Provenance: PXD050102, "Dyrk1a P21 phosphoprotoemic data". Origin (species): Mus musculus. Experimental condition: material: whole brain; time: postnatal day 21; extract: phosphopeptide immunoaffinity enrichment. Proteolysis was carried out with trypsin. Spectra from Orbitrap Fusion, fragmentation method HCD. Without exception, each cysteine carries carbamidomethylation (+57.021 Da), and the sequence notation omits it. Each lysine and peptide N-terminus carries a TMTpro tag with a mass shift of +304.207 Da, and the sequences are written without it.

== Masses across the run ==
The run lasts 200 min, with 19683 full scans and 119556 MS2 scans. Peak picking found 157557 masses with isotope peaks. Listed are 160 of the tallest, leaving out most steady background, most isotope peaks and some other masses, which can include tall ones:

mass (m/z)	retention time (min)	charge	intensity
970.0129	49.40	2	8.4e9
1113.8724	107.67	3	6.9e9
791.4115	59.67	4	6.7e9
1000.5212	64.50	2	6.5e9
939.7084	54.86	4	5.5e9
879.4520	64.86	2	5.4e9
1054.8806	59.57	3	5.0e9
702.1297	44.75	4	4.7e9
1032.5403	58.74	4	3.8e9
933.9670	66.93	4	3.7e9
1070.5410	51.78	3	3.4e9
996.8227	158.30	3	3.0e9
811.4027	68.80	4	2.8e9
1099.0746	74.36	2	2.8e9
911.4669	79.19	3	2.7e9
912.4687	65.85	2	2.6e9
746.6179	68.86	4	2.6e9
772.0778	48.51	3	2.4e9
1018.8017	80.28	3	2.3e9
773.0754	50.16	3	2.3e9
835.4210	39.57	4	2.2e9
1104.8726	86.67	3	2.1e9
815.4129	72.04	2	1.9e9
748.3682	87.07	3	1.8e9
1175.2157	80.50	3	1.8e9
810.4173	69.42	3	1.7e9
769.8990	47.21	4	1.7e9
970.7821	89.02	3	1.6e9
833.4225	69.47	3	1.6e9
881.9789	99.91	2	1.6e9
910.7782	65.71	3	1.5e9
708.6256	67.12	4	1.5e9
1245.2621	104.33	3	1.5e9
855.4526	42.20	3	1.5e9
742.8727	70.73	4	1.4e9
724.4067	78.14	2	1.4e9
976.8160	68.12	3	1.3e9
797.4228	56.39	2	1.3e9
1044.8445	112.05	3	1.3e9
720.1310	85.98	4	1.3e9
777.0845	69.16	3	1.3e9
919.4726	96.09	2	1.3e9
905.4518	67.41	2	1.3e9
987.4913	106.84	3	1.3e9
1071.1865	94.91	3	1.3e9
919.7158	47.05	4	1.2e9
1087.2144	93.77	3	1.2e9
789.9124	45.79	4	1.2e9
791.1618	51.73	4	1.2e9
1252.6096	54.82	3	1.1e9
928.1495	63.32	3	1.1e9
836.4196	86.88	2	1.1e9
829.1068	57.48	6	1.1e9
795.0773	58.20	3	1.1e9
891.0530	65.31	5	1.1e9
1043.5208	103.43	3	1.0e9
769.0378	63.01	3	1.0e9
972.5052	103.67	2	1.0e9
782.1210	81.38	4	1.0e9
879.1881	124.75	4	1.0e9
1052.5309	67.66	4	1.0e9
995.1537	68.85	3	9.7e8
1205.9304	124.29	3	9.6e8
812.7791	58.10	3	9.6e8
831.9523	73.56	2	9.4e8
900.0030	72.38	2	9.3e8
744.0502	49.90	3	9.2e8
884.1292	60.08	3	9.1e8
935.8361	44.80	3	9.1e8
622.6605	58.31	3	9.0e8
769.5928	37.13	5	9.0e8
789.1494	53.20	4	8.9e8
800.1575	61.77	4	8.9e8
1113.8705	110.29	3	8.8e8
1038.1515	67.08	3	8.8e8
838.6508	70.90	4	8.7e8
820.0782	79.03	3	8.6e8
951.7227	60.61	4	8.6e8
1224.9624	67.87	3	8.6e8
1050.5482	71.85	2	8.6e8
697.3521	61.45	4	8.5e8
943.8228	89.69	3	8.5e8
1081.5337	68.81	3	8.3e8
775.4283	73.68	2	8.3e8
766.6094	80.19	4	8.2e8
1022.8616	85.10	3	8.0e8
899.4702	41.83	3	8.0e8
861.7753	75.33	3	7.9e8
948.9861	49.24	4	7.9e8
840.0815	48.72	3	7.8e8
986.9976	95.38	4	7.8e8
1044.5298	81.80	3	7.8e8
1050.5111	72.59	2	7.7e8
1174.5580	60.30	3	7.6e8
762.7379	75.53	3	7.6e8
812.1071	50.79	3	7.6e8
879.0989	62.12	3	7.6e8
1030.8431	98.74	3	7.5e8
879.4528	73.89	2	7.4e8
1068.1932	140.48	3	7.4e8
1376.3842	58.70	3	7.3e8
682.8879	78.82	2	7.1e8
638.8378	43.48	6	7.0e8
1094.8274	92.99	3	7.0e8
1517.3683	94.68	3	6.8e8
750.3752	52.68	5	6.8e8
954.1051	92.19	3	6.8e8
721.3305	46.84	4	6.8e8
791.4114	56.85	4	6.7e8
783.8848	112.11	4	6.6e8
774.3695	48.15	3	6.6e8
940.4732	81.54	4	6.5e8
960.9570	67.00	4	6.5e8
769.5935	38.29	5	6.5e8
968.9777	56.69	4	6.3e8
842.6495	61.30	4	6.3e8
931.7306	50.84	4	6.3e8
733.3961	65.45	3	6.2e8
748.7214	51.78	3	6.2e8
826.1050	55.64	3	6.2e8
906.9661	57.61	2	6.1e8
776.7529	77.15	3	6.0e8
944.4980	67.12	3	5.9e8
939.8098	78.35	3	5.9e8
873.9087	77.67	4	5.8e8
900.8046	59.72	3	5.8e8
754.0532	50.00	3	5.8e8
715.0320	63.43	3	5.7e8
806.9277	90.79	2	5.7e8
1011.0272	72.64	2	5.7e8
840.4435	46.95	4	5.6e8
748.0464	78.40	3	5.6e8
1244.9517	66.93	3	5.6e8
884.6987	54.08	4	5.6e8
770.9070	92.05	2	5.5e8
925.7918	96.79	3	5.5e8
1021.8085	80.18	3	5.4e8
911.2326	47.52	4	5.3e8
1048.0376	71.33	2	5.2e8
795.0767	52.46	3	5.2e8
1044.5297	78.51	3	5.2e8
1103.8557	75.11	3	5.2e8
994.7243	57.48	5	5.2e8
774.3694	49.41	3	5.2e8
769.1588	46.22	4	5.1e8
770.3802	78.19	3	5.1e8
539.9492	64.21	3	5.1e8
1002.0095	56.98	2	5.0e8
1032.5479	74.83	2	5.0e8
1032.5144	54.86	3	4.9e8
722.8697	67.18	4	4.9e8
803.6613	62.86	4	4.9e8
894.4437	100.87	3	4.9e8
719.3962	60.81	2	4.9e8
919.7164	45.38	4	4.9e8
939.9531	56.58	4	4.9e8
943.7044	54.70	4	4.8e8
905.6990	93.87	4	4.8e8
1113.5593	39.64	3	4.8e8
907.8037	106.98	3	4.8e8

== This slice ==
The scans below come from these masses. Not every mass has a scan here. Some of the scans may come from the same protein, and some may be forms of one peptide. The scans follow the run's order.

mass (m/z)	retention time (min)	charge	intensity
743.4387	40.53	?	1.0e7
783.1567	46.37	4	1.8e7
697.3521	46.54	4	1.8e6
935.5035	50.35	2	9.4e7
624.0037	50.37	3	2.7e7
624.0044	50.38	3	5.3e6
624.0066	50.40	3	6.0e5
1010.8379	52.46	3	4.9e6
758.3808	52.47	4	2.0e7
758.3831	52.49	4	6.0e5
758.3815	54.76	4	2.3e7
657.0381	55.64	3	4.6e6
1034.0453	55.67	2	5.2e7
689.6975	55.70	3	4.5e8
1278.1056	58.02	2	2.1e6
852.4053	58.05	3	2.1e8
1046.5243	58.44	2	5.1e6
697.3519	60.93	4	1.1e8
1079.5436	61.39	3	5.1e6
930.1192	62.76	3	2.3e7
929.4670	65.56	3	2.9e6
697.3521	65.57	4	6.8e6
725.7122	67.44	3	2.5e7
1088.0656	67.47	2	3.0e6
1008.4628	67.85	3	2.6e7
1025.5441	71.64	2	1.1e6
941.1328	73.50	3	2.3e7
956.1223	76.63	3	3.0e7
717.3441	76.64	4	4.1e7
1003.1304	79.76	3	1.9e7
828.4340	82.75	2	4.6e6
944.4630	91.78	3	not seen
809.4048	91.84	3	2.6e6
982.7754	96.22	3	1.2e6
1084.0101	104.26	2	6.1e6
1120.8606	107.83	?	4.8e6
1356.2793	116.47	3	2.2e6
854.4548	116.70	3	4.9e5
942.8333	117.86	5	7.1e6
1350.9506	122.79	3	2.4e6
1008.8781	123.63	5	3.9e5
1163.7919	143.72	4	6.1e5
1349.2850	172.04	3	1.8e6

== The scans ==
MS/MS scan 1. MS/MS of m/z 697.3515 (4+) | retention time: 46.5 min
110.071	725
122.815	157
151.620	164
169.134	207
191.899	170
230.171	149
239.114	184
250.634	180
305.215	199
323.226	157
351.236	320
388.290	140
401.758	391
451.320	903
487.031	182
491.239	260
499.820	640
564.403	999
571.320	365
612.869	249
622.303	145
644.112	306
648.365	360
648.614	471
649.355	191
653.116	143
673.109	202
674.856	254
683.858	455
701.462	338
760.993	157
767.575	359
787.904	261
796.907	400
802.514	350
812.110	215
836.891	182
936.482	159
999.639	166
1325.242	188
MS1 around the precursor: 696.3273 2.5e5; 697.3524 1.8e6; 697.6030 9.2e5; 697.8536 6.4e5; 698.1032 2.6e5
Sequences that fit:
1) SDDSKSS[Phospho]S[Phospho]PEPVTHLK (about even)
2) SDDSKS[Phospho]SS[Phospho]PEPVTHLK (less likely)
3) SDDS[Phospho]KSSS[Phospho]PEPVTHLK (less likely)
The doubt is over which residue is modified.
Source protein: Rho GTPase-activating protein 1 (Arhgap1, Q5FWK3)
Peak annotations for the leading candidate:
ion	m/z
y(1)	451.320
y(2)	564.403
y(3)	701.462
y(3)^2	351.236
y(4)	802.514
y(4)^2	401.758
y(6)^2	499.820
y(8)^2	612.869
b(3)	622.303
b(5)^2	571.320
b(7)-H3PO4^2	649.355
int. TH	239.114
imm. H	110.071
whole tag	305.215

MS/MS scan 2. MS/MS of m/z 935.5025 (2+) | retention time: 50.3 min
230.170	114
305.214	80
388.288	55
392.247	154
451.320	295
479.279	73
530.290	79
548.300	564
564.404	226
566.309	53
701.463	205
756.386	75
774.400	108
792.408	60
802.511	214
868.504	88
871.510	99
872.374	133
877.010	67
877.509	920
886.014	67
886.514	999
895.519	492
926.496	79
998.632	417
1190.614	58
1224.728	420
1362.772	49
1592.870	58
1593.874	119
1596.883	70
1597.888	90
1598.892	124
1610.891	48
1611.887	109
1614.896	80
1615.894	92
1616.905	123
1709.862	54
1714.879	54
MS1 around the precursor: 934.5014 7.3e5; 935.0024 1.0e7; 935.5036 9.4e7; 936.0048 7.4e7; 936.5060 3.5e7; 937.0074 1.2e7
Sequences that fit:
1) SSS[Phospho]PEPVTHLK (almost certain)
Source protein: Rho GTPase-activating protein 1 (Arhgap1, Q5FWK3)
Peak annotations:
ion	m/z
y(1)	451.320
y(2)	564.404
y(3)	701.463
y(4)	802.511
y(6)	998.632
y(8)	1224.728
b(1)	392.247
b(2)	479.279
b(5)	872.374
b(3)-H3PO4	548.300
b(5)-H3PO4	774.400
precursor-H3PO4^2	886.514
precursor-H2O^2	926.496
whole tag	305.214

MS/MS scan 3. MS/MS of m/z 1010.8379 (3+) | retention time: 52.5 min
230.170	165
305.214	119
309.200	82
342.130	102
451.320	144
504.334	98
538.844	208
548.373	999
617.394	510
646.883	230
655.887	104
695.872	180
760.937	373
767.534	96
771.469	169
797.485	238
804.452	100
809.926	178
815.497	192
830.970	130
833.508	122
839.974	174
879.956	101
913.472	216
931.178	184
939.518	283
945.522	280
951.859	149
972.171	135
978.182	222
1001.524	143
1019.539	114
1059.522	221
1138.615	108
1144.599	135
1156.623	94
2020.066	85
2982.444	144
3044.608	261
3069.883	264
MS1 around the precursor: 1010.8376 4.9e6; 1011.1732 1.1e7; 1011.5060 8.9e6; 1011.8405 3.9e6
Sequences that fit:
1) RKNS[Phospho]TDLDSAPEDPTS[Phospho]PK (highly likely)
Source protein: Protein capicua homolog (Cic, Q924A2)
Peak annotations:
ion	m/z
y(1)	451.320
y(2)	548.373
y(5)	913.472
b(3)^2	504.334
b(6)^2	695.872
b(8)^2	809.926
b(13)^2	1059.522
y(3)-H3PO4	617.394
y(3)-H3PO4^2	309.200
y(5)-H3PO4	815.497
y(8)-H3PO4	1156.623
b(4)-H3PO4^2	538.844
b(6)-H3PO4^2	646.883
b(8)-H3PO4^2	760.937
b(9)-H3PO4^2	804.452
b(10)-H3PO4^2	839.974
b(10)-H2O^2	879.956
b(13)-H3PO4	2020.066
precursor-H3PO4^3	978.182
int. PED	342.130
whole tag	305.214

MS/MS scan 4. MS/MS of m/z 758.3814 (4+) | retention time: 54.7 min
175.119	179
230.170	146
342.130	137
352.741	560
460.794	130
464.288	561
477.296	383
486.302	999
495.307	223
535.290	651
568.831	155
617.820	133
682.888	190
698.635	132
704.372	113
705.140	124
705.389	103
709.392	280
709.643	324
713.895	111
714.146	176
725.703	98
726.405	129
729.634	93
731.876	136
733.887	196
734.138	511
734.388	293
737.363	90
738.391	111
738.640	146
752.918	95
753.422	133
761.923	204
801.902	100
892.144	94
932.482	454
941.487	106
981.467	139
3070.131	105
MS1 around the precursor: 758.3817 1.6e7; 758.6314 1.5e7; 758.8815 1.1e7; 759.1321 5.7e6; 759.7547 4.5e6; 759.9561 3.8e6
Sequences that fit:
1) KNS[Phospho]TDLDSAPEDPTS[Phospho]PKR (highly likely)
Source protein: Protein capicua homolog (Cic, Q924A2)
Peak annotations:
ion	m/z
y(1)	175.119
y(3)^2	352.741
y(6)^2	535.290
b(5)^2	617.820
b(7)^2	731.876
b(12)^2	981.467
y(6)-H3PO4^2	486.302
b(3)-H3PO4^2	460.794
b(5)-H3PO4^2	568.831
b(7)-H3PO4^2	682.888
b(8)-H3PO4^2	726.405
b(9)-H3PO4^2	761.923
b(9)-H2O^2	801.902
b(12)-H3PO4^2	932.482
precursor-H3PO4^4	733.887
int. PED	342.130
precursor-H3PO4^4+i	734.138
precursor-H3PO4^4+2i	734.388

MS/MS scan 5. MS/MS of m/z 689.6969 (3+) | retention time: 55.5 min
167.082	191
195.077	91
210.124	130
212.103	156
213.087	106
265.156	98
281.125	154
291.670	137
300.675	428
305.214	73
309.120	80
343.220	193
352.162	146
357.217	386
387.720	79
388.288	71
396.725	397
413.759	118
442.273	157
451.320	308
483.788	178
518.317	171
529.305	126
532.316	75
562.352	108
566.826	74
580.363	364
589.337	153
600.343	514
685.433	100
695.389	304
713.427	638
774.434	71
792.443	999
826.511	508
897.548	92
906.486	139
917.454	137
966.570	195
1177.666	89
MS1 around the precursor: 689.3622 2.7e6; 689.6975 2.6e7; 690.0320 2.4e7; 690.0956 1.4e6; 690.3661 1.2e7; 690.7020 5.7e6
Sequences that fit:
1) HSAILAS[Phospho]PNPDEK (almost certain)
Source protein: Syntaxin-1A (Stx1a, O35526)
Peak annotations:
ion	m/z
y(1)	451.320
y(2)	580.363
y(3)	695.389
y(4)	792.443
y(4)^2	396.725
y(5)	906.486
b(1)	442.273
b(2)	529.305
b(2)^2	265.156
b(3)	600.343
b(3)^2	300.675
b(4)	713.427
b(4)^2	357.217
b(5)	826.511
b(5)^2	413.759
b(6)	897.548
y(2)-H2O	562.352
y(4)-H2O	774.434
y(4)-H2O^2	387.720
b(3)-H2O^2	291.670
b(7)-H3PO4	966.570
b(7)-H3PO4^2	483.788
b(8)-H3PO4^2	532.316
b(9)-H3PO4	1177.666
b(9)-H3PO4^2	589.337
a(4)	685.433
int. PN	212.103
int. PD	213.087
whole tag	305.214

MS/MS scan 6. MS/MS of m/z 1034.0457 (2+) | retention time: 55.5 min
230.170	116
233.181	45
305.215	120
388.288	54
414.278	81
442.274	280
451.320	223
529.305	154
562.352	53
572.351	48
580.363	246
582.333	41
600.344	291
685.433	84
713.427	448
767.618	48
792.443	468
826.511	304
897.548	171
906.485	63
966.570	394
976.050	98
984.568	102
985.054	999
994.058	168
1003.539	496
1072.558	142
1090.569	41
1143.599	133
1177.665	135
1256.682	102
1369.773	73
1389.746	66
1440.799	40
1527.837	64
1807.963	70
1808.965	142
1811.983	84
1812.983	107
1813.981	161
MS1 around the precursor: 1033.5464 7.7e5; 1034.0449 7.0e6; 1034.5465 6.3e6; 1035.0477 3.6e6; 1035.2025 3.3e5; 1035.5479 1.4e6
The same neutral mass as scan 5, at another charge and at about the same time. The peaks in common include scan 5's b(3), b(4), b(5), b(6), y(1), y(2), y(4) and y(5).
Sequences that fit:
1) HSAILAS[Phospho]PNPDEK (almost certain)
Source protein: Syntaxin-1A (Stx1a, O35526)
Peak annotations:
ion	m/z
y(1)	451.320
y(2)	580.363
y(4)	792.443
y(5)	906.485
y(6)	1003.539
b(1)	442.274
b(2)	529.305
b(3)	600.344
b(4)	713.427
b(5)	826.511
b(6)	897.548
y(2)-H2O	562.352
y(7)-H3PO4	1072.558
y(9)-H3PO4	1256.682
y(10)-H3PO4	1369.773
y(11)-H3PO4	1440.799
y(12)-H3PO4	1527.837
b(3)-H2O	582.333
b(7)-H3PO4	966.570
b(8)-H2O	1143.599
b(9)-H3PO4	1177.665
b(11)-H3PO4	1389.746
a(1)	414.278
a(3)	572.351
a(4)	685.433
precursor-H3PO4^2	985.054
whole tag	305.215

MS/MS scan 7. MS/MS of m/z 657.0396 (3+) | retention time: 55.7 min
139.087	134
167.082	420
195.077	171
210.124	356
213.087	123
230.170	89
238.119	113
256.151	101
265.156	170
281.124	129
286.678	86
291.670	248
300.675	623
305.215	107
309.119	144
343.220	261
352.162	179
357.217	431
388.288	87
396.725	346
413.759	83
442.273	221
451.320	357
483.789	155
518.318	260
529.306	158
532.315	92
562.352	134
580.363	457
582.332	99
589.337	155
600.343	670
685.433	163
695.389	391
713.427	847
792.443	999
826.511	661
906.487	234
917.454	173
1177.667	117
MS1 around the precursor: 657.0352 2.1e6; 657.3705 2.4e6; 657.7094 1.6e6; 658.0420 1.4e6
Compared with scan 5, this peptide measures about 97.97 Da lighter. Shared peaks include scan 5's b(5), b(5)^2, y(1), y(2), y(3), y(4), y(4)^2 and y(5).
Sequences that fit:
1) HSAILAS[Dehydrated]PNPDEK (highly likely)
Source protein: Syntaxin-1A (Stx1a, O35526)
Peak annotations:
ion	m/z
y(1)	451.320
y(2)	580.363
y(3)	695.389
y(4)	792.443
y(4)^2	396.725
y(5)	906.487
b(1)	442.273
b(2)	529.306
b(2)^2	265.156
b(3)	600.343
b(3)^2	300.675
b(4)	713.427
b(4)^2	357.217
b(5)	826.511
b(5)^2	413.759
b(7)^2	483.789
b(8)^2	532.315
b(9)	1177.667
b(9)^2	589.337
y(2)-H2O	562.352
b(2)-H2O^2	256.151
b(3)-H2O	582.332
b(3)-H2O^2	291.670
a(4)	685.433
int. S[Dehydrated]P-CO	139.087
int. S[Dehydrated]P	167.082
int. PD	213.087
int. AS[Dehydrated]P	238.119
int. S[Dehydrated]PN	281.124
int. AS[Dehydrated]PN	352.162
whole tag	305.215

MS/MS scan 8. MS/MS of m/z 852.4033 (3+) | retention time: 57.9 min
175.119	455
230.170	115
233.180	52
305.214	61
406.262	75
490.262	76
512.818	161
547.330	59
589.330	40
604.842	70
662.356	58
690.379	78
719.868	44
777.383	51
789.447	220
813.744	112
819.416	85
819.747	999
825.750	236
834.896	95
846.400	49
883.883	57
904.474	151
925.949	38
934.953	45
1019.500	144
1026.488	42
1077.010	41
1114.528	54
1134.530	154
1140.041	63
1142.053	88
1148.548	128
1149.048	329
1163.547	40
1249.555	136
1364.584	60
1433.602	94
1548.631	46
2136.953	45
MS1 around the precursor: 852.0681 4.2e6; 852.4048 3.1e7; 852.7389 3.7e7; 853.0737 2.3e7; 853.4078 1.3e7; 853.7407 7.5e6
Sequences that fit:
1) TAKDS[Phospho]DDDDDVTVTVDR (almost certain)
Source protein: Syntaxin-1A (Stx1a, O35526)
Peak annotations:
ion	m/z
y(1)	175.119
y(4)	490.262
y(5)	589.330
y(6)	690.379
y(7)	789.447
y(8)	904.474
y(9)	1019.500
y(10)	1134.530
y(11)	1249.555
y(12)	1364.584
b(1)	406.262
b(4)^2	512.818
b(10)^2	883.883
y(13)-H3PO4	1433.602
y(14)-H3PO4	1548.631
y(16)-H3PO4^2	1026.488
b(5)-H3PO4^2	547.330
b(6)-H3PO4^2	604.842
b(7)-H3PO4^2	662.356
b(8)-H3PO4^2	719.868
b(9)-H3PO4^2	777.383
b(10)-H3PO4^2	834.896
b(12)-H3PO4^2	934.953
b(16)-H3PO4^2	1142.053
precursor-H3PO4^3	819.747
precursor-H2O^3	846.400
whole tag	305.214

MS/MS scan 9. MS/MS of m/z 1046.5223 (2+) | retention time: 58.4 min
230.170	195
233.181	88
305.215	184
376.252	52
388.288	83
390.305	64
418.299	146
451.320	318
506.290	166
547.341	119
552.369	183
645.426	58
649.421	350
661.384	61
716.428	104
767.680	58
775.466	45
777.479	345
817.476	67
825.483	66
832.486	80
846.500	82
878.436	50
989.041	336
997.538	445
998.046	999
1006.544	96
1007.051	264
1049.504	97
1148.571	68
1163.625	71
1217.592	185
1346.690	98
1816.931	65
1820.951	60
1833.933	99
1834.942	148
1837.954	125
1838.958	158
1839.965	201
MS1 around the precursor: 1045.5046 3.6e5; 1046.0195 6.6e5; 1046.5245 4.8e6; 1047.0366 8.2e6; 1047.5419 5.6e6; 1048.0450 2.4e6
Sequences that fit:
1) LENGCGNVS[Phospho]PQTK (almost certain)
Source protein: Rap guanine nucleotide exchange factor 3 (Rapgef3, Q8VCC8)
Peak annotations:
ion	m/z
y(1)	451.320
y(2)	552.369
y(4)	777.479
b(1)	418.299
b(2)	547.341
b(3)	661.384
b(5)	878.436
b(7)	1049.504
b(8)	1148.571
y(5)-H3PO4	846.500
b(9)-H3PO4	1217.592
a(1)	390.305
precursor-H3PO4^2	997.538
whole tag	305.215
precursor-H3PO4^2+i	998.046

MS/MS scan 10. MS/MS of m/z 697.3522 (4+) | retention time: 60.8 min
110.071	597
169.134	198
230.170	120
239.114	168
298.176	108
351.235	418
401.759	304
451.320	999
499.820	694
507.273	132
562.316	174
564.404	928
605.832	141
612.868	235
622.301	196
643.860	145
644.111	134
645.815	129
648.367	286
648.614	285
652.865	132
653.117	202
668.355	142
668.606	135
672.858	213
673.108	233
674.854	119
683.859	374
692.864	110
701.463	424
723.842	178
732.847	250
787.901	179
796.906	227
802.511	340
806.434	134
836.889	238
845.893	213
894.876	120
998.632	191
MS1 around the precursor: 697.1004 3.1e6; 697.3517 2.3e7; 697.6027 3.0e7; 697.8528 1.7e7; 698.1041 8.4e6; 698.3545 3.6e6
Against scan 2, this peptide measures about 916.39 Da heavier. Shared peaks include scan 2's y(1), y(2), y(3), y(4) and y(6).
Sequences that fit:
1) SDDS[Phospho]KSSS[Phospho]PEPVTHLK (about even)
2) SDDSKS[Phospho]SS[Phospho]PEPVTHLK (less likely)
3) SDDS[Phospho]KS[Phospho]SSPEPVTHLK (less likely)
4) SDDS[Phospho]KSS[Phospho]SPEPVTHLK (less likely)
The doubt is over which residue is modified.
Source protein: Rho GTPase-activating protein 1 (Arhgap1, Q5FWK3)
Peak annotations for the leading candidate:
ion	m/z
y(1)	451.320
y(2)	564.404
y(3)	701.463
y(3)^2	351.235
y(4)	802.511
y(4)^2	401.759
y(6)	998.632
y(6)^2	499.820
y(8)^2	612.868
b(2)	507.273
b(3)	622.301
b(10)^2	894.876
b(5)-H3PO4^2	562.316
b(6)-H3PO4^2	605.832
b(6)-H2O^2	645.815
b(8)-H3PO4^2	732.847
b(10)-H3PO4^2	845.893
precursor-H3PO4^4	672.858
int. TH	239.114
int. PVT	298.176
imm. H	110.071
precursor-H3PO4^4+i	673.108

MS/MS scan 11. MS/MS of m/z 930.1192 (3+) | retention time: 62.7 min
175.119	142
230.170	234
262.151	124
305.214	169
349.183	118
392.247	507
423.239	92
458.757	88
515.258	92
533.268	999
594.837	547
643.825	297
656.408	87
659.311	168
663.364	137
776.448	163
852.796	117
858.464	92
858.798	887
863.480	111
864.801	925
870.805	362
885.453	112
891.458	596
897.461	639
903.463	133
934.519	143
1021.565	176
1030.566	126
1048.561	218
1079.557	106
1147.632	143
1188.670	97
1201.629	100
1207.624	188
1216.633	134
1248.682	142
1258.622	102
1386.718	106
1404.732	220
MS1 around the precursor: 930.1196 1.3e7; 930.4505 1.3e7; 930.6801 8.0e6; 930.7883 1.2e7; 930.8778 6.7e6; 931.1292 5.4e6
Sequences that fit:
1) SPSSLSANVTSS[Phospho]PKGS[Phospho]PSSSR (highly likely)
2) SPSSLSANVTS[Phospho]SPKGS[Phospho]PSSSR (less likely)
The doubt is over which residue is modified.
Source protein: Ubiquitin carboxyl-terminal hydrolase 32 (Usp32, F8VPZ3)
Peak annotations for the leading candidate:
ion	m/z
y(1)	175.119
y(2)	262.151
y(3)	349.183
y(5)	533.268
y(9)^2	643.825
b(1)	392.247
b(4)	663.364
b(5)	776.448
b(6)	863.480
b(7)	934.519
b(8)	1048.561
b(9)	1147.632
b(10)	1248.682
y(5)-H2O	515.258
y(7)-H3PO4	659.311
y(9)-H3PO4	1188.670
y(9)-H3PO4^2	594.837
b(12)-H3PO4	1404.732
b(16)-H3PO4^2	1079.557
b(20)-H3PO4^2	1258.622
precursor-H3PO4^3	897.461
whole tag	305.214

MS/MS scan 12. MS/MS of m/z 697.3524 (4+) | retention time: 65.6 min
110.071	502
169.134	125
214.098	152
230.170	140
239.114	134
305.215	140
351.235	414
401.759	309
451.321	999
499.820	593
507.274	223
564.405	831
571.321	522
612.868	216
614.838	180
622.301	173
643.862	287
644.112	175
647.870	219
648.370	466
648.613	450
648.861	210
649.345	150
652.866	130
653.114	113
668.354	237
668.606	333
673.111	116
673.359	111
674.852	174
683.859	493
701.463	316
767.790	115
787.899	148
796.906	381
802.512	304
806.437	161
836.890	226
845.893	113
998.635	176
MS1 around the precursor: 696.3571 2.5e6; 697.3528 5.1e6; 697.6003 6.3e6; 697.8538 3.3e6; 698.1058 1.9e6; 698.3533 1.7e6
Against scan 2, the neutral mass is about 916.39 Da heavier. The peaks in common include scan 2's y(1), y(2), y(3), y(4) and y(6).
Sequences that fit:
1) SDDSKSS[Phospho]S[Phospho]PEPVTHLK (highly likely)
2) SDDSKS[Phospho]SS[Phospho]PEPVTHLK (less likely)
The doubt is over which residue is modified.
Source protein: Rho GTPase-activating protein 1 (Arhgap1, Q5FWK3)
Peak annotations for the leading candidate:
ion	m/z
y(1)	451.321
y(2)	564.405
y(3)	701.463
y(3)^2	351.235
y(4)	802.512
y(4)^2	401.759
y(6)	998.635
y(6)^2	499.820
y(8)^2	612.868
b(2)	507.274
b(3)	622.301
b(5)^2	571.321
b(6)^2	614.838
b(7)-H3PO4^2	649.345
b(10)-H3PO4^2	845.893
int. TH	239.114
imm. H	110.071
whole tag	305.215

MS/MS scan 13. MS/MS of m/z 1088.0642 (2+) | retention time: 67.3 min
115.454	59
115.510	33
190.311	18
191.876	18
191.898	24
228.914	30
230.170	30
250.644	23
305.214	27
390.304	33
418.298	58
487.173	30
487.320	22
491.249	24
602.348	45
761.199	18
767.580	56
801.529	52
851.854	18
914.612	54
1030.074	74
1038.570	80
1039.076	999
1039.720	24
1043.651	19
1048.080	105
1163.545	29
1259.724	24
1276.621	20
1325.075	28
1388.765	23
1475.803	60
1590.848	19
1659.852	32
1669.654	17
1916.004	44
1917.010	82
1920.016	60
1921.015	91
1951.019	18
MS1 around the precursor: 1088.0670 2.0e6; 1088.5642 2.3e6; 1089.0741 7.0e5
Sequences that fit:
1) IS[Phospho]DSESEELPKPR (almost certain)
Source protein: Protein IWS1 homolog (Iws1, Q8C1D8)
Peak annotations:
ion	m/z
y(4)	801.529
y(5)	914.612
y(6)	1043.651
y(8)	1259.724
y(9)	1388.765
y(10)	1475.803
y(11)	1590.848
b(1)	418.298
y(12)-H3PO4	1659.852
b(2)-H3PO4	487.320
b(3)-H3PO4	602.348
b(8)-H3PO4	1163.545
b(9)-H3PO4	1276.621
a(1)	390.304
precursor-H3PO4^2	1039.076
whole tag	305.214

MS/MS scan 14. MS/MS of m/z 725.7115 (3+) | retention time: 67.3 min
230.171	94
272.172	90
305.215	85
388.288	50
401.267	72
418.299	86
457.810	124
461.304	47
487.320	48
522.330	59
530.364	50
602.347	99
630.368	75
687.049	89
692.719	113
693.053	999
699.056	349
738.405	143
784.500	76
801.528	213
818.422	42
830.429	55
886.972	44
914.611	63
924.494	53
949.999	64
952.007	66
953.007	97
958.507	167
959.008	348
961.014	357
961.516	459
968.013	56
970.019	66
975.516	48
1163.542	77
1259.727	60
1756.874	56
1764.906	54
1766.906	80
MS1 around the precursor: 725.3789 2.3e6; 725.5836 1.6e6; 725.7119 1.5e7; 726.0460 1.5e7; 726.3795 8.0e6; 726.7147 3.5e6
Same neutral mass as scan 13, in a different charge state and at about the same time. The peaks in common include that scan's b(1), y(4), y(5) and y(8).
Sequences that fit:
1) IS[Phospho]DSESEELPKPR (almost certain)
Source protein: Protein IWS1 homolog (Iws1, Q8C1D8)
Peak annotations:
ion	m/z
y(2)	272.172
y(4)	801.528
y(4)^2	401.267
y(5)	914.611
y(5)^2	457.810
y(6)^2	522.330
y(8)	1259.727
y(8)^2	630.368
y(10)^2	738.405
b(1)	418.299
y(4)-NH3	784.500
y(12)-H3PO4^2	830.429
b(2)-H3PO4	487.320
b(3)-H3PO4	602.347
b(5)-H3PO4	818.422
b(8)-H3PO4	1163.542
precursor-H3PO4^3	693.053
int. PK	530.364
whole tag	305.215

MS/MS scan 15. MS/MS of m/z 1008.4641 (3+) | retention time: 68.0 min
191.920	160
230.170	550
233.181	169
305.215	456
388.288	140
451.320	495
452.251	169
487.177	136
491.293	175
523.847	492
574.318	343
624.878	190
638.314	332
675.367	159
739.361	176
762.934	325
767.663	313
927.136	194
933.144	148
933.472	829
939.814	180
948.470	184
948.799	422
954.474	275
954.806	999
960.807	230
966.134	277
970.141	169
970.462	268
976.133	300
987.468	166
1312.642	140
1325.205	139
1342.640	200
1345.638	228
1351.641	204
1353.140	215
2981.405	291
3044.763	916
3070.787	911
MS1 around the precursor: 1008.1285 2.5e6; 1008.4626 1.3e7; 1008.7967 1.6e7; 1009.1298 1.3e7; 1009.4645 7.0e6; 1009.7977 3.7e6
Sequences that fit:
1) M[Oxidation]ADTS[Phospho]SM[Oxidation]DEDFESDYKK (about even)
2) M[Oxidation]ADTSS[Phospho]M[Oxidation]DEDFESDYKK (about even)
The doubt is over which residue is modified.
Source protein: Ubiquitin carboxyl-terminal hydrolase 32 (Usp32, F8VPZ3)
Peak annotations for the leading candidate:
ion	m/z
y(1)	451.320
y(3)^2	523.847
y(5)^2	624.878
y(7)^2	762.934
b(1)	452.251
b(3)	638.314
b(4)	739.361
y(10)-H2O^2	933.472
b(3)-CH4SO	574.318
b(4)-CH4SO	675.367
whole tag	305.215

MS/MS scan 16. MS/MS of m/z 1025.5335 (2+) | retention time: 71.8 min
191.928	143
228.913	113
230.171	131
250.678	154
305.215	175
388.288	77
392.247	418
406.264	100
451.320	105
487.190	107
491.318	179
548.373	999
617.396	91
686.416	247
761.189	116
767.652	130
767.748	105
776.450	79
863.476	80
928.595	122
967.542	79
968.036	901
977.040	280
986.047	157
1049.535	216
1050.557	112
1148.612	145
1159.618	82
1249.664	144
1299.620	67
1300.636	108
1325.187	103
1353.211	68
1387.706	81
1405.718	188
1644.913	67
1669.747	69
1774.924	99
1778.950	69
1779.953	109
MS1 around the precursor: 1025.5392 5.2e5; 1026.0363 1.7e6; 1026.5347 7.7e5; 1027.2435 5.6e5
Against scan 11, the neutral mass is about 738.28 Da lighter. Recurring here: scan 11's b(1), b(5) and b(6).
Sequences that fit:
1) SPSSLSANVTSS[Phospho]PK (highly likely)
Source protein: Ubiquitin carboxyl-terminal hydrolase 32 (Usp32, F8VPZ3)
Peak annotations:
ion	m/z
y(1)	451.320
y(2)	548.373
y(10)	1387.706
b(1)	392.247
b(5)	776.450
b(6)	863.476
y(3)-H3PO4	617.396
whole tag	305.215

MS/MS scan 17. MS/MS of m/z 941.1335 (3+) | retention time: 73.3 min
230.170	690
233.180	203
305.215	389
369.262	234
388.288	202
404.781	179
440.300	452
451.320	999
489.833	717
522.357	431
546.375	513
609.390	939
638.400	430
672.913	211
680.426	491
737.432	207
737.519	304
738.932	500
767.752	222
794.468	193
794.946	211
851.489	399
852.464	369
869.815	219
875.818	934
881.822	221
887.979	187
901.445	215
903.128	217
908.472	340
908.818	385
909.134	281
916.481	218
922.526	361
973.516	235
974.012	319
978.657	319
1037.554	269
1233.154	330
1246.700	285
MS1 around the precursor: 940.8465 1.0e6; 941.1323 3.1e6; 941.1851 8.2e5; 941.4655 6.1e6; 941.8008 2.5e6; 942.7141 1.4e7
Sequences that fit:
1) KAAVLS[Phospho]DS[Phospho]EDDAGNASAK (almost certain)
Source protein: Protein IWS1 homolog (Iws1, Q8C1D8)
Peak annotations:
ion	m/z
y(1)	451.320
y(2)	522.357
y(3)	609.390
y(4)	680.426
y(5)	794.468
y(6)	851.489
y(7)	922.526
y(8)	1037.554
b(1)	737.519
b(1)^2	369.262
b(2)^2	404.781
b(3)^2	440.300
b(4)	978.657
b(4)^2	489.833
b(5)^2	546.375
b(7)-H3PO4^2	638.400
b(11)-H3PO4^2	901.445
precursor-H3PO4^3	908.472
whole tag	305.215

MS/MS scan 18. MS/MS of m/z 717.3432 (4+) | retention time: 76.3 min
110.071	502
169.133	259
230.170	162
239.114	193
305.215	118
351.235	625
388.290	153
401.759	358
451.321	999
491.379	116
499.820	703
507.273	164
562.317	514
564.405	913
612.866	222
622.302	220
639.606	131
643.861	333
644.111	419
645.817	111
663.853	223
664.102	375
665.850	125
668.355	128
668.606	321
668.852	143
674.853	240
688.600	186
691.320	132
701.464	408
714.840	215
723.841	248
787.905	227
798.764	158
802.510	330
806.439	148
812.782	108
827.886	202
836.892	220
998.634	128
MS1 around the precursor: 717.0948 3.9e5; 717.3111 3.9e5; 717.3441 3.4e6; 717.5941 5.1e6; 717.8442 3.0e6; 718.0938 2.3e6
Relative to scan 12, this peptide measures about 79.96 Da heavier. Shared peaks include that scan's y(2), y(3), y(3)^2, y(4), y(4)^2, y(6), y(6)^2 and y(8)^2.
Sequences that fit:
1) SDDS[Phospho]KS[Phospho]SS[Phospho]PEPVTHLK (more likely than not)
2) SDDS[Phospho]KSS[Phospho]S[Phospho]PEPVTHLK (less likely)
3) SDDS[Phospho]KS[Phospho]S[Phospho]SPEPVTHLK (less likely)
The doubt is over which residue is modified.
Source protein: Rho GTPase-activating protein 1 (Arhgap1, Q5FWK3)
Peak annotations for the leading candidate:
ion	m/z
y(1)	451.321
y(2)	564.405
y(3)	701.464
y(3)^2	351.235
y(4)	802.510
y(4)^2	401.759
y(6)	998.634
y(6)^2	499.820
y(8)^2	612.866
b(2)	507.273
b(3)	622.302
b(4)-H3PO4	691.320
b(5)-H3PO4^2	562.317
b(6)-H3PO4^2	645.817
int. TH	239.114
imm. H	110.071
whole tag	305.215

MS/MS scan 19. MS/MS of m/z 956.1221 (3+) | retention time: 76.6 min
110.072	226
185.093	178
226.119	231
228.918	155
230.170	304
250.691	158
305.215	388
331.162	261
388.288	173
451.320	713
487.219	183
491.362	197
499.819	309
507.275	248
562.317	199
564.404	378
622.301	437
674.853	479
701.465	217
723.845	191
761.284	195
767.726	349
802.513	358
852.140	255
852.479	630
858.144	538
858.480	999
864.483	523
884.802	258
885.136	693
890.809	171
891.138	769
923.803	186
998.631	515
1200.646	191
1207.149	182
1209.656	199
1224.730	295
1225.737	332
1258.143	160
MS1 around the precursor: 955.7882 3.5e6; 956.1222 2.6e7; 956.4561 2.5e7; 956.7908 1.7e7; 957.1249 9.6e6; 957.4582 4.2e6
Compared with scan 12, the neutral mass is about 79.96 Da heavier. Recurring here: scan 12's b(2), b(3), y(1), y(2), y(3), y(4), y(6) and y(6)^2.
Sequences that fit:
1) SDDS[Phospho]KSS[Phospho]S[Phospho]PEPVTHLK (about even)
2) SDDS[Phospho]KS[Phospho]SS[Phospho]PEPVTHLK (less likely)
3) SDDS[Phospho]KS[Phospho]S[Phospho]SPEPVTHLK (less likely)
4) SDDSKS[Phospho]S[Phospho]S[Phospho]PEPVTHLK (less likely)
The doubt is over which residue is modified.
Source protein: Rho GTPase-activating protein 1 (Arhgap1, Q5FWK3)
Peak annotations for the leading candidate:
ion	m/z
y(1)	451.320
y(2)	564.404
y(3)	701.465
y(4)	802.513
y(6)	998.631
y(6)^2	499.819
y(8)	1224.730
b(2)	507.275
b(3)	622.301
b(5)-H3PO4^2	562.317
imm. H	110.072
whole tag	305.215
y(8)+i	1225.737

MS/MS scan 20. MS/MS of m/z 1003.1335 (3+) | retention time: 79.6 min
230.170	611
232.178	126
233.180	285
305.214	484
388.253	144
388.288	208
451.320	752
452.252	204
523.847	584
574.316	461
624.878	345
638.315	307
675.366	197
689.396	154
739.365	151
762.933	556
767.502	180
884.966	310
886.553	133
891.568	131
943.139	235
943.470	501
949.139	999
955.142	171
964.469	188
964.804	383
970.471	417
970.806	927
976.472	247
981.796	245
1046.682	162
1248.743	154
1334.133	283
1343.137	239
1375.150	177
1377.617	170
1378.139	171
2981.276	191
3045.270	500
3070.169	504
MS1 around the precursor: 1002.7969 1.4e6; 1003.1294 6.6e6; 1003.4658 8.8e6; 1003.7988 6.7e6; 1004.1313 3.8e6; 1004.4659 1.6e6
Sequences that fit:
1) M[Oxidation]ADTS[Phospho]SMDEDFESDYKK (about even)
2) M[Oxidation]ADTSS[Phospho]MDEDFESDYKK (about even)
The doubt is over which residue is modified.
Source protein: Ubiquitin carboxyl-terminal hydrolase 32 (Usp32, F8VPZ3)
Peak annotations for the leading candidate:
ion	m/z
y(1)	451.320
y(3)	1046.682
y(3)^2	523.847
y(5)	1248.743
y(5)^2	624.878
y(6)^2	689.396
y(7)^2	762.933
y(9)^2	884.966
b(1)	452.252
b(3)	638.315
b(4)	739.365
b(3)-CH4SO	574.316
b(4)-CH4SO	675.366
precursor-H3PO4^3	970.471
precursor-CH4SO^3	981.796
whole tag	305.214
precursor-H3PO4^3+i	970.806

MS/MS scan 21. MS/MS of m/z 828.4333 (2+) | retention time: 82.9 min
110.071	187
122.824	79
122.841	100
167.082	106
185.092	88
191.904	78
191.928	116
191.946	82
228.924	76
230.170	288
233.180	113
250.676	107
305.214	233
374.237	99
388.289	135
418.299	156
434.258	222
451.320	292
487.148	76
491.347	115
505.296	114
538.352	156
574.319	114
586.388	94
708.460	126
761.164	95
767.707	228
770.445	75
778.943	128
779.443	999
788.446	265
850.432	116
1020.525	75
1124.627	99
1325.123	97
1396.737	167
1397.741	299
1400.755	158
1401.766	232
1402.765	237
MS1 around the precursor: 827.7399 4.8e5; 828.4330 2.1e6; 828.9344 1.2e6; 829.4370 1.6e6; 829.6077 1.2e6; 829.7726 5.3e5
Sequences that fit:
1) EAS[Phospho]FEGISK (almost certain)
Source protein: Xaa-Pro dipeptidase (Pepd, Q11136)
Peak annotations:
ion	m/z
y(1)	451.320
y(2)	538.352
y(4)	708.460
b(1)	434.258
b(2)	505.296
y(8)-H3PO4	1124.627
b(3)-H3PO4	574.319
b(5)-H3PO4	850.432
b(7)-H3PO4	1020.525
precursor-H3PO4^2	779.443
whole tag	305.214

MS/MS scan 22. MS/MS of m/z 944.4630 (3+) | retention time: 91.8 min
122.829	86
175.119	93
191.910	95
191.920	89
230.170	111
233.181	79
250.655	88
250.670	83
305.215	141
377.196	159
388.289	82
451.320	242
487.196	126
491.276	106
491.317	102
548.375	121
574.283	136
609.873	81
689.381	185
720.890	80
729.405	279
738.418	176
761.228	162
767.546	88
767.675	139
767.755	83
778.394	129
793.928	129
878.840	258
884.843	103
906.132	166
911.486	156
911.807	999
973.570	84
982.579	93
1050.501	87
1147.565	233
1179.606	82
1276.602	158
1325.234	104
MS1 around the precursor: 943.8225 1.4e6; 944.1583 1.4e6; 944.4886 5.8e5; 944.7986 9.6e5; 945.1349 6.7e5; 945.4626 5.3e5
Sequences that fit:
1) S[Phospho]RSERDVLLDEPPQGLYDAMR (about even)
2) SRS[Phospho]ERDVLLDEPPQGLYDAMR (less likely)
The doubt is over which residue is modified.
Source protein: Solute carrier family 18 member 3 (Slc18a3, Q3TYJ1)
Peak annotations for the leading candidate:
ion	m/z
y(1)	175.119
y(3)	377.196
y(9)	1050.501
y(10)	1147.565
y(10)^2	574.283
y(11)	1276.602
b(9)^2	720.890
b(10)^2	778.394
b(10)-H3PO4^2	729.405
b(11)-H3PO4^2	793.928
precursor-H3PO4^3	911.807
whole tag	305.215

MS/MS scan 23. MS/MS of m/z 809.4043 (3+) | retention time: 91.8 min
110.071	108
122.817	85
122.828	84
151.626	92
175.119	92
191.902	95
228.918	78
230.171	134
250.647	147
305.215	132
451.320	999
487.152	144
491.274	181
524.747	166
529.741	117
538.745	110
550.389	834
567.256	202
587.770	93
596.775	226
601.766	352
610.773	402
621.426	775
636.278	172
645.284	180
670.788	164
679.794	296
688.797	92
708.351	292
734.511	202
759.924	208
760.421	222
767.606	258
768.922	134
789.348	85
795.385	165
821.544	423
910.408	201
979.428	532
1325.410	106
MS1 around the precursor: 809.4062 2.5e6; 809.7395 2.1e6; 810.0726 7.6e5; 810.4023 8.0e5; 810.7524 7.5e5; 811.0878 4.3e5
Sequences that fit:
1) GSSGDSDS[Phospho]PGSSSLSLAVK (almost certain)
Source protein: SH3 and PX domain-containing protein 2A (Sh3pxd2a, O89032)
Peak annotations:
ion	m/z
y(1)	451.320
y(2)	550.389
y(3)	621.426
y(4)	734.511
y(5)	821.544
b(5)	708.351
b(6)	795.385
b(7)	910.408
b(8)-H3PO4	979.428
whole tag	305.215

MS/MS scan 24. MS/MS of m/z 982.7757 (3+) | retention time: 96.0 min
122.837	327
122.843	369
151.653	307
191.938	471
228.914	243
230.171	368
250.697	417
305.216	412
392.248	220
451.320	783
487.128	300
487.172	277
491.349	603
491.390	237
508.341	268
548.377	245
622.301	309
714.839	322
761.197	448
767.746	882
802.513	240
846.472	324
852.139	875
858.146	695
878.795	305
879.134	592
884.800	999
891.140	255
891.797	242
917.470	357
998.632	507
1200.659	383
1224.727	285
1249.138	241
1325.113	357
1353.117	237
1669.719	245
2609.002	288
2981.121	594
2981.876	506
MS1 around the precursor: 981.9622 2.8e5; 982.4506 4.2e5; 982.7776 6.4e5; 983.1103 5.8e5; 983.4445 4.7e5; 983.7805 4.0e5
Against scan 12, this peptide measures about 159.92 Da heavier. Recurring here: scan 12's b(3), y(1), y(4) and y(6).
Sequences that fit:
1) SDDS[Phospho]KS[Phospho]S[Phospho]S[Phospho]PEPVTHLK (highly likely)
Source protein: Rho GTPase-activating protein 1 (Arhgap1, Q5FWK3)
Peak annotations:
ion	m/z
y(1)	451.320
y(4)	802.513
y(6)	998.632
y(8)	1224.727
b(1)	392.248
b(3)	622.301
whole tag	305.216

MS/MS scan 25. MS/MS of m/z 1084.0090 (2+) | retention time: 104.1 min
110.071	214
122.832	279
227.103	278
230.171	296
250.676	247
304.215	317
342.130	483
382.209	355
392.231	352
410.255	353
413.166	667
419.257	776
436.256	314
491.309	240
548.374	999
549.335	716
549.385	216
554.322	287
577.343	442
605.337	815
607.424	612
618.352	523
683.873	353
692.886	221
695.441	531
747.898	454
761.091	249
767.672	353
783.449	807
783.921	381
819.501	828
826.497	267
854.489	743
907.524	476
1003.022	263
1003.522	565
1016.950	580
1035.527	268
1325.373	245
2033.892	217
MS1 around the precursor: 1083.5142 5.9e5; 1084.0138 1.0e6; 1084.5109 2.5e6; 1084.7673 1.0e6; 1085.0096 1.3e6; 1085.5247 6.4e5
Sequences that fit:
1) NWPS[Phospho]DEM[Oxidation]PDFPK (highly likely)
Source protein: Rho GTPase-activating protein 1 (Arhgap1, Q5FWK3)
Peak annotations:
ion	m/z
y(2)	548.374
y(3)	695.441
y(5)	907.524
b(1)	419.257
b(2)	605.337
a(2)	577.343

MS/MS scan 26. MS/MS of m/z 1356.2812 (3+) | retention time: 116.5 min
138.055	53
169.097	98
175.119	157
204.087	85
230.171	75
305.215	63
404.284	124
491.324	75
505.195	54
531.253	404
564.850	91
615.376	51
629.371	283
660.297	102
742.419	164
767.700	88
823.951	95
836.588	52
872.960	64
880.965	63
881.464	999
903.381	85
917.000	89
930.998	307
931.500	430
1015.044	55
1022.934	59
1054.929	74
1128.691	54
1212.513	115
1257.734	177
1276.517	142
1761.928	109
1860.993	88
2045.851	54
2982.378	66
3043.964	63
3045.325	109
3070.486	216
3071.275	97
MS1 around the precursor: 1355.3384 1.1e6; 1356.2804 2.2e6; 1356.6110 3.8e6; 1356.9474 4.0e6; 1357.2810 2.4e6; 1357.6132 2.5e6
Sequences that fit:
1) VKYEEPEYDVPAFGFDS[Phospho]EPEM[Oxidation]NEEPSGDR (almost certain)
Source protein: SH3 and PX domain-containing protein 2A (Sh3pxd2a, O89032)
Peak annotations:
ion	m/z
y(1)	175.119
y(5)	531.253
y(6)	660.297
y(8)	903.381
y(11)	1276.517
b(1)	404.284
b(2)	836.588
b(4)	1128.691
b(4)^2	564.850
b(5)	1257.734
b(5)^2	629.371
b(7)^2	742.419
b(8)^2	823.951
b(9)	1761.928
b(9)^2	881.464
b(10)	1860.993
b(10)^2	930.998
b(12)^2	1015.044
y(11)-CH4SO	1212.513
y(19)-H3PO4^2	1054.929
b(3)-H2O^2	491.324
int. PA	169.097
int. PEYD	505.195
whole tag	305.215
b(10)^2+i	931.500

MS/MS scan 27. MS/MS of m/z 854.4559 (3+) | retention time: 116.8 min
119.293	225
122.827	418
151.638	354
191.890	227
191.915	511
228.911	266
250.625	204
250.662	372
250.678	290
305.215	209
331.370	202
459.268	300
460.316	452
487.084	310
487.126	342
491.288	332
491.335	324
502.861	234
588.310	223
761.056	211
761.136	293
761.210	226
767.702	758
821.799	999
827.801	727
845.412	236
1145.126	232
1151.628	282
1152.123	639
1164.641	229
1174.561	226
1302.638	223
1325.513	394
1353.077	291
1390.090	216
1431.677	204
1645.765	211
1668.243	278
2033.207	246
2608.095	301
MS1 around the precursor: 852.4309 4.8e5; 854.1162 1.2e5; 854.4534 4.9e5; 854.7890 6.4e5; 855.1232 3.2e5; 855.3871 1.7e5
Sequences that fit:
1) LKS[Phospho]IEQSIEQEEGLNR (almost certain)
Source protein: Syntaxin-1A (Stx1a, O35526)
Peak annotations:
ion	m/z
y(4)	459.268
y(5)	588.310
y(7)	845.412
y(10)	1174.561
y(11)	1302.638
y(12)	1431.677
b(3)-H3PO4^2	460.316
b(15)-H3PO4^2	1145.126
precursor-H3PO4^3	821.799
whole tag	305.215

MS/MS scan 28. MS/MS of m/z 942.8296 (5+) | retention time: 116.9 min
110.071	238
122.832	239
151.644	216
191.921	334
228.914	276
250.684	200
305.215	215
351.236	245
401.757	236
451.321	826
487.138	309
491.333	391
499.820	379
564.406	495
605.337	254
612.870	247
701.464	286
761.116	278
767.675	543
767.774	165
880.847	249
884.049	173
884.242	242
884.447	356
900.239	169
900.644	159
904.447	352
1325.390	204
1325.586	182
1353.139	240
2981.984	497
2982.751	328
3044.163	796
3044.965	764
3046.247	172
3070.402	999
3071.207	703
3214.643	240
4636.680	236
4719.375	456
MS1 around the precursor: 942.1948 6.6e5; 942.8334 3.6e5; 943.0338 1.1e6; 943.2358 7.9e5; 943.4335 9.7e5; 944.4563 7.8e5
Sequences that fit:
1) NWPSDEM[Oxidation]PDFPKSDDS[Phospho]KS[Phospho]S[Phospho]S[Phospho]PEPVTHLK (less likely)
2) NWPSDEM[Oxidation]PDFPKS[Phospho]DDS[Phospho]KSS[Phospho]S[Phospho]PEPVTHLK (less likely)
3) NWPSDEM[Oxidation]PDFPKS[Phospho]DDSKS[Phospho]S[Phospho]S[Phospho]PEPVTHLK (less likely)
4) NWPSDEM[Oxidation]PDFPKS[Phospho]DDS[Phospho]KS[Phospho]SS[Phospho]PEPVTHLK (less likely)
The doubt is over which residue is modified.
Source protein: Rho GTPase-activating protein 1 (Arhgap1, Q5FWK3), if the peptide is right
Peak annotations for the leading candidate:
ion	m/z
y(1)	451.321
y(2)	564.406
y(3)	701.464
y(3)^2	351.236
y(4)^2	401.757
y(6)^2	499.820
y(8)^2	612.870
b(2)	605.337
b(5)	904.447
imm. H	110.071
whole tag	305.215

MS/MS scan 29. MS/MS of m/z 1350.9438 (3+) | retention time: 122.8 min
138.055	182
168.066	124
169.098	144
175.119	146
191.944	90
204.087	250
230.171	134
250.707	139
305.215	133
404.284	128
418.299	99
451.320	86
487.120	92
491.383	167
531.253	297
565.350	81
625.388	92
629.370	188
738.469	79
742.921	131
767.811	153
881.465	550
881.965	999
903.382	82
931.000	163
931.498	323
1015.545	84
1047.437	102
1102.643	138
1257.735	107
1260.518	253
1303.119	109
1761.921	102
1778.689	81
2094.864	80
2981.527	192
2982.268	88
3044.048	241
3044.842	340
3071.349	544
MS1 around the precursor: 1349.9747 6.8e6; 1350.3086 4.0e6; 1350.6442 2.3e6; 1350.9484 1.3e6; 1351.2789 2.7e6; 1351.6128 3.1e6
Compared with scan 26, this peptide measures about 16.01 Da lighter. Recurring here: that scan's b(5), b(5)^2, b(9), b(9)^2, b(10)^2, y(1), y(5) and y(8). Shifted by that mass: that scan's y(11) to 1260.518.
Sequences that fit:
1) VKYEEPEYDVPAFGFDS[Phospho]EPEMNEEPSGDR (highly likely)
Source protein: SH3 and PX domain-containing protein 2A (Sh3pxd2a, O89032)
Peak annotations:
ion	m/z
y(1)	175.119
y(5)	531.253
y(8)	903.382
y(11)	1260.518
b(1)	404.284
b(5)	1257.735
b(5)^2	629.370
b(9)	1761.921
b(9)^2	881.465
b(10)^2	931.000
int. GFDS[Phospho]	487.120
whole tag	305.215
b(9)^2+i	881.965
b(10)^2+i	931.498

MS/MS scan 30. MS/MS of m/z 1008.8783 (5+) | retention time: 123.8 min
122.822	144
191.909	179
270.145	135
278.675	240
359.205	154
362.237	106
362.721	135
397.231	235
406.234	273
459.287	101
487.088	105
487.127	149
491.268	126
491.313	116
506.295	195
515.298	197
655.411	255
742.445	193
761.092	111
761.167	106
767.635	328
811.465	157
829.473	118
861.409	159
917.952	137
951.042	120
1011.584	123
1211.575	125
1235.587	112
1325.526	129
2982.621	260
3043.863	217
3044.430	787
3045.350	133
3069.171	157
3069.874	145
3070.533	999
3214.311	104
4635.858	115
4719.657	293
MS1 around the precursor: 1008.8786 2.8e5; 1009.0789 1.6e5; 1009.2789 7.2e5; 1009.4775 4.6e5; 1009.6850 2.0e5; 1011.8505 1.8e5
Sequences that fit: no confident match

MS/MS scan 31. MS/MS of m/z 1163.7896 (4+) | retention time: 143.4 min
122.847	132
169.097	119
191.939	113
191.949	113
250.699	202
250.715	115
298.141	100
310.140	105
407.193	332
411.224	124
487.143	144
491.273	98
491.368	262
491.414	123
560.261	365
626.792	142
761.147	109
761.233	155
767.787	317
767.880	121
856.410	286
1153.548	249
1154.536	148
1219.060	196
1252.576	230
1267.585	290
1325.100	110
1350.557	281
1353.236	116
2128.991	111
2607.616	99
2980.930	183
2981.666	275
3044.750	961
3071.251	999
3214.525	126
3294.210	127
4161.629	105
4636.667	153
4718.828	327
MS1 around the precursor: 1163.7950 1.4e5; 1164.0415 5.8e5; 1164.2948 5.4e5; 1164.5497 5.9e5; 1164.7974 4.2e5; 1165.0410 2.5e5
Sequences that fit: no reliable match

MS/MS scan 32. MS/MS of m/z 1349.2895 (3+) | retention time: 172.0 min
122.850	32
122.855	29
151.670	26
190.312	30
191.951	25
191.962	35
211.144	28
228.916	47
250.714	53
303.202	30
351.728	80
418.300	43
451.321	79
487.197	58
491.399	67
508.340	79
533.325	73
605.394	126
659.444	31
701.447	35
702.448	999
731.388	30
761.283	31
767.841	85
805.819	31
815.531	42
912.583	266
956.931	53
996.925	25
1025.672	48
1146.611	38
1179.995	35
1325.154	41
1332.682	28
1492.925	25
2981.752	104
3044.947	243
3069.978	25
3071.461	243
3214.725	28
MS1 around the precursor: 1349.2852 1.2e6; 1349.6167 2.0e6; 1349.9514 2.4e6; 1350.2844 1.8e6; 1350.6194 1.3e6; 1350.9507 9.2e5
Sequences that fit:
1) LDS[Phospho]ETES[Phospho]DHDDAFLSIM[Oxidation]S[Phospho]PEIQLPLPPGK (less likely)
2) LDS[Phospho]ET[Phospho]ESDHDDAFLSIM[Oxidation]S[Phospho]PEIQLPLPPGK (less likely)
3) LDSET[Phospho]ES[Phospho]DHDDAFLSIM[Oxidation]S[Phospho]PEIQLPLPPGK (less likely)
4) LDS[Phospho]ETES[Phospho]DHDDAFLS[Phospho]IM[Oxidation]SPEIQLPLPPGK (less likely)
The doubt is over which residue is modified.
Source protein: Protein capicua homolog (Cic, Q924A2), if the peptide is right
Peak annotations for the leading candidate:
ion	m/z
y(1)	451.321
y(2)	508.340
y(3)	605.394
y(3)^2	303.202
y(4)	702.448
y(4)^2	351.728
y(5)	815.531
y(6)	912.583
y(7)	1025.672
y(11)	1492.925
b(1)	418.300
b(2)	533.325
b(4)-H3PO4	731.388
b(11)-H3PO4^2	805.819
int. LP	211.144

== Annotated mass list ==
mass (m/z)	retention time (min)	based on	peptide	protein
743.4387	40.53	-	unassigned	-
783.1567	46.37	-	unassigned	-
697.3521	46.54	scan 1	SDDSKSS[Phospho]S[Phospho]PEPVTHLK (site uncertain)	Arhgap1
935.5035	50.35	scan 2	SSS[Phospho]PEPVTHLK	Arhgap1
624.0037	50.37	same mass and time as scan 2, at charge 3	SSS[Phospho]PEPVTHLK	Arhgap1
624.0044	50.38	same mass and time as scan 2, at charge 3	SSS[Phospho]PEPVTHLK	Arhgap1
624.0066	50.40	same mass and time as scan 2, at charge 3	SSS[Phospho]PEPVTHLK	Arhgap1
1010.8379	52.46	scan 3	RKNS[Phospho]TDLDSAPEDPTS[Phospho]PK	Cic
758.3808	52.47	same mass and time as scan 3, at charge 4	RKNS[Phospho]TDLDSAPEDPTS[Phospho]PK	Cic
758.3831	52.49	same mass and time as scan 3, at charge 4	RKNS[Phospho]TDLDSAPEDPTS[Phospho]PK	Cic
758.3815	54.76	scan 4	KNS[Phospho]TDLDSAPEDPTS[Phospho]PKR	Cic
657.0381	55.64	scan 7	HSAILAS[Dehydrated]PNPDEK	Stx1a
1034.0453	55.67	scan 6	HSAILAS[Phospho]PNPDEK	Stx1a
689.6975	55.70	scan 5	HSAILAS[Phospho]PNPDEK	Stx1a
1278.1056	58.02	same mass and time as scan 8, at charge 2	TAKDS[Phospho]DDDDDVTVTVDR	Stx1a
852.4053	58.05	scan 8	TAKDS[Phospho]DDDDDVTVTVDR	Stx1a
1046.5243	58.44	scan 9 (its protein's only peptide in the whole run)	LENGCGNVS[Phospho]PQTK	Rapgef3 (rests on one peptide)
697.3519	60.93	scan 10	SDDS[Phospho]KSSS[Phospho]PEPVTHLK (site uncertain)	Arhgap1
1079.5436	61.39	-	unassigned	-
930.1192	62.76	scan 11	SPSSLSANVTSS[Phospho]PKGS[Phospho]PSSSR (site uncertain)	Usp32
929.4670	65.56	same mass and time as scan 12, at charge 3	SDDSKSS[Phospho]S[Phospho]PEPVTHLK (site uncertain)	Arhgap1
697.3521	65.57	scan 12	SDDSKSS[Phospho]S[Phospho]PEPVTHLK (site uncertain)	Arhgap1
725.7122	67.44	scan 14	IS[Phospho]DSESEELPKPR	Iws1
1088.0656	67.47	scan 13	IS[Phospho]DSESEELPKPR	Iws1
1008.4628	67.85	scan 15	M[Oxidation]ADTS[Phospho]SM[Oxidation]DEDFESDYKK (site uncertain)	Usp32
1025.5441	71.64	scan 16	SPSSLSANVTSS[Phospho]PK	Usp32
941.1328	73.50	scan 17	KAAVLS[Phospho]DS[Phospho]EDDAGNASAK	Iws1
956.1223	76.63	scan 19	SDDS[Phospho]KSS[Phospho]S[Phospho]PEPVTHLK (site uncertain)	Arhgap1
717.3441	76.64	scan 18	SDDS[Phospho]KS[Phospho]SS[Phospho]PEPVTHLK (site uncertain)	Arhgap1
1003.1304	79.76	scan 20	M[Oxidation]ADTS[Phospho]SMDEDFESDYKK (site uncertain)	Usp32
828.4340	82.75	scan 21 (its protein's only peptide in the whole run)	EAS[Phospho]FEGISK	Pepd (rests on one peptide)
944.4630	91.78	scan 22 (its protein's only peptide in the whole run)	S[Phospho]RSERDVLLDEPPQGLYDAMR (site uncertain)	Slc18a3 (rests on one peptide)
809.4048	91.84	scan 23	GSSGDSDS[Phospho]PGSSSLSLAVK	Sh3pxd2a
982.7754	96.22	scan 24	SDDS[Phospho]KS[Phospho]S[Phospho]S[Phospho]PEPVTHLK	Arhgap1
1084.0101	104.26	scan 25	NWPS[Phospho]DEM[Oxidation]PDFPK	Arhgap1
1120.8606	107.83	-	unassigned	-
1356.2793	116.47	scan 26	VKYEEPEYDVPAFGFDS[Phospho]EPEM[Oxidation]NEEPSGDR	Sh3pxd2a
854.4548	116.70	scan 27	LKS[Phospho]IEQSIEQEEGLNR	Stx1a
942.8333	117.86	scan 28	NWPSDEM[Oxidation]PDFPKSDDS[Phospho]KS[Phospho]S[Phospho]S[Phospho]PEPVTHLK (only a guess)	Arhgap1, if the peptide is right
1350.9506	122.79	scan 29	VKYEEPEYDVPAFGFDS[Phospho]EPEMNEEPSGDR	Sh3pxd2a
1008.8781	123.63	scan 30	unassigned	-
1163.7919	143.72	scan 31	unassigned	-
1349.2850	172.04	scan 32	LDS[Phospho]ETES[Phospho]DHDDAFLSIM[Oxidation]S[Phospho]PEIQLPLPPGK (only a guess)	Cic, if the peptide is right

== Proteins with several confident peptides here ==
- Scans 1, 2, 10, 12, 18, 19, 24 and 25: 3 peptides of Rho GTPase-activating protein 1 (Arhgap1, Q5FWK3). These scans cover residues 32-59 of its 439 residues. Scan 28 may belong here too.
- Scans 3 and 4: 2 peptides of Protein capicua homolog (Cic, Q924A2). These scans cover residues 2296-2314 of its 2510 residues. Scan 32 may belong here too.
- Scans 5, 6, 7, 8 and 27: 3 peptides of Syntaxin-1A (Stx1a, O35526). These scans cover residues 10-26, 58-70 and 93-108 of its 288 residues.
- Scans 11, 15, 16 and 20: 3 peptides of Ubiquitin carboxyl-terminal hydrolase 32 (Usp32, F8VPZ3). These scans cover residues 1361-1381 and 1583-1599 of its 1604 residues.
- Scans 13, 14 and 17: 2 peptides of Protein IWS1 homolog (Iws1, Q8C1D8). These scans cover residues 182-194 and 338-355 of its 766 residues.
- Scans 23, 26 and 29: 2 peptides of SH3 and PX domain-containing protein 2A (Sh3pxd2a, O89032). These scans cover residues 550-578 and 636-654 of its 1124 residues.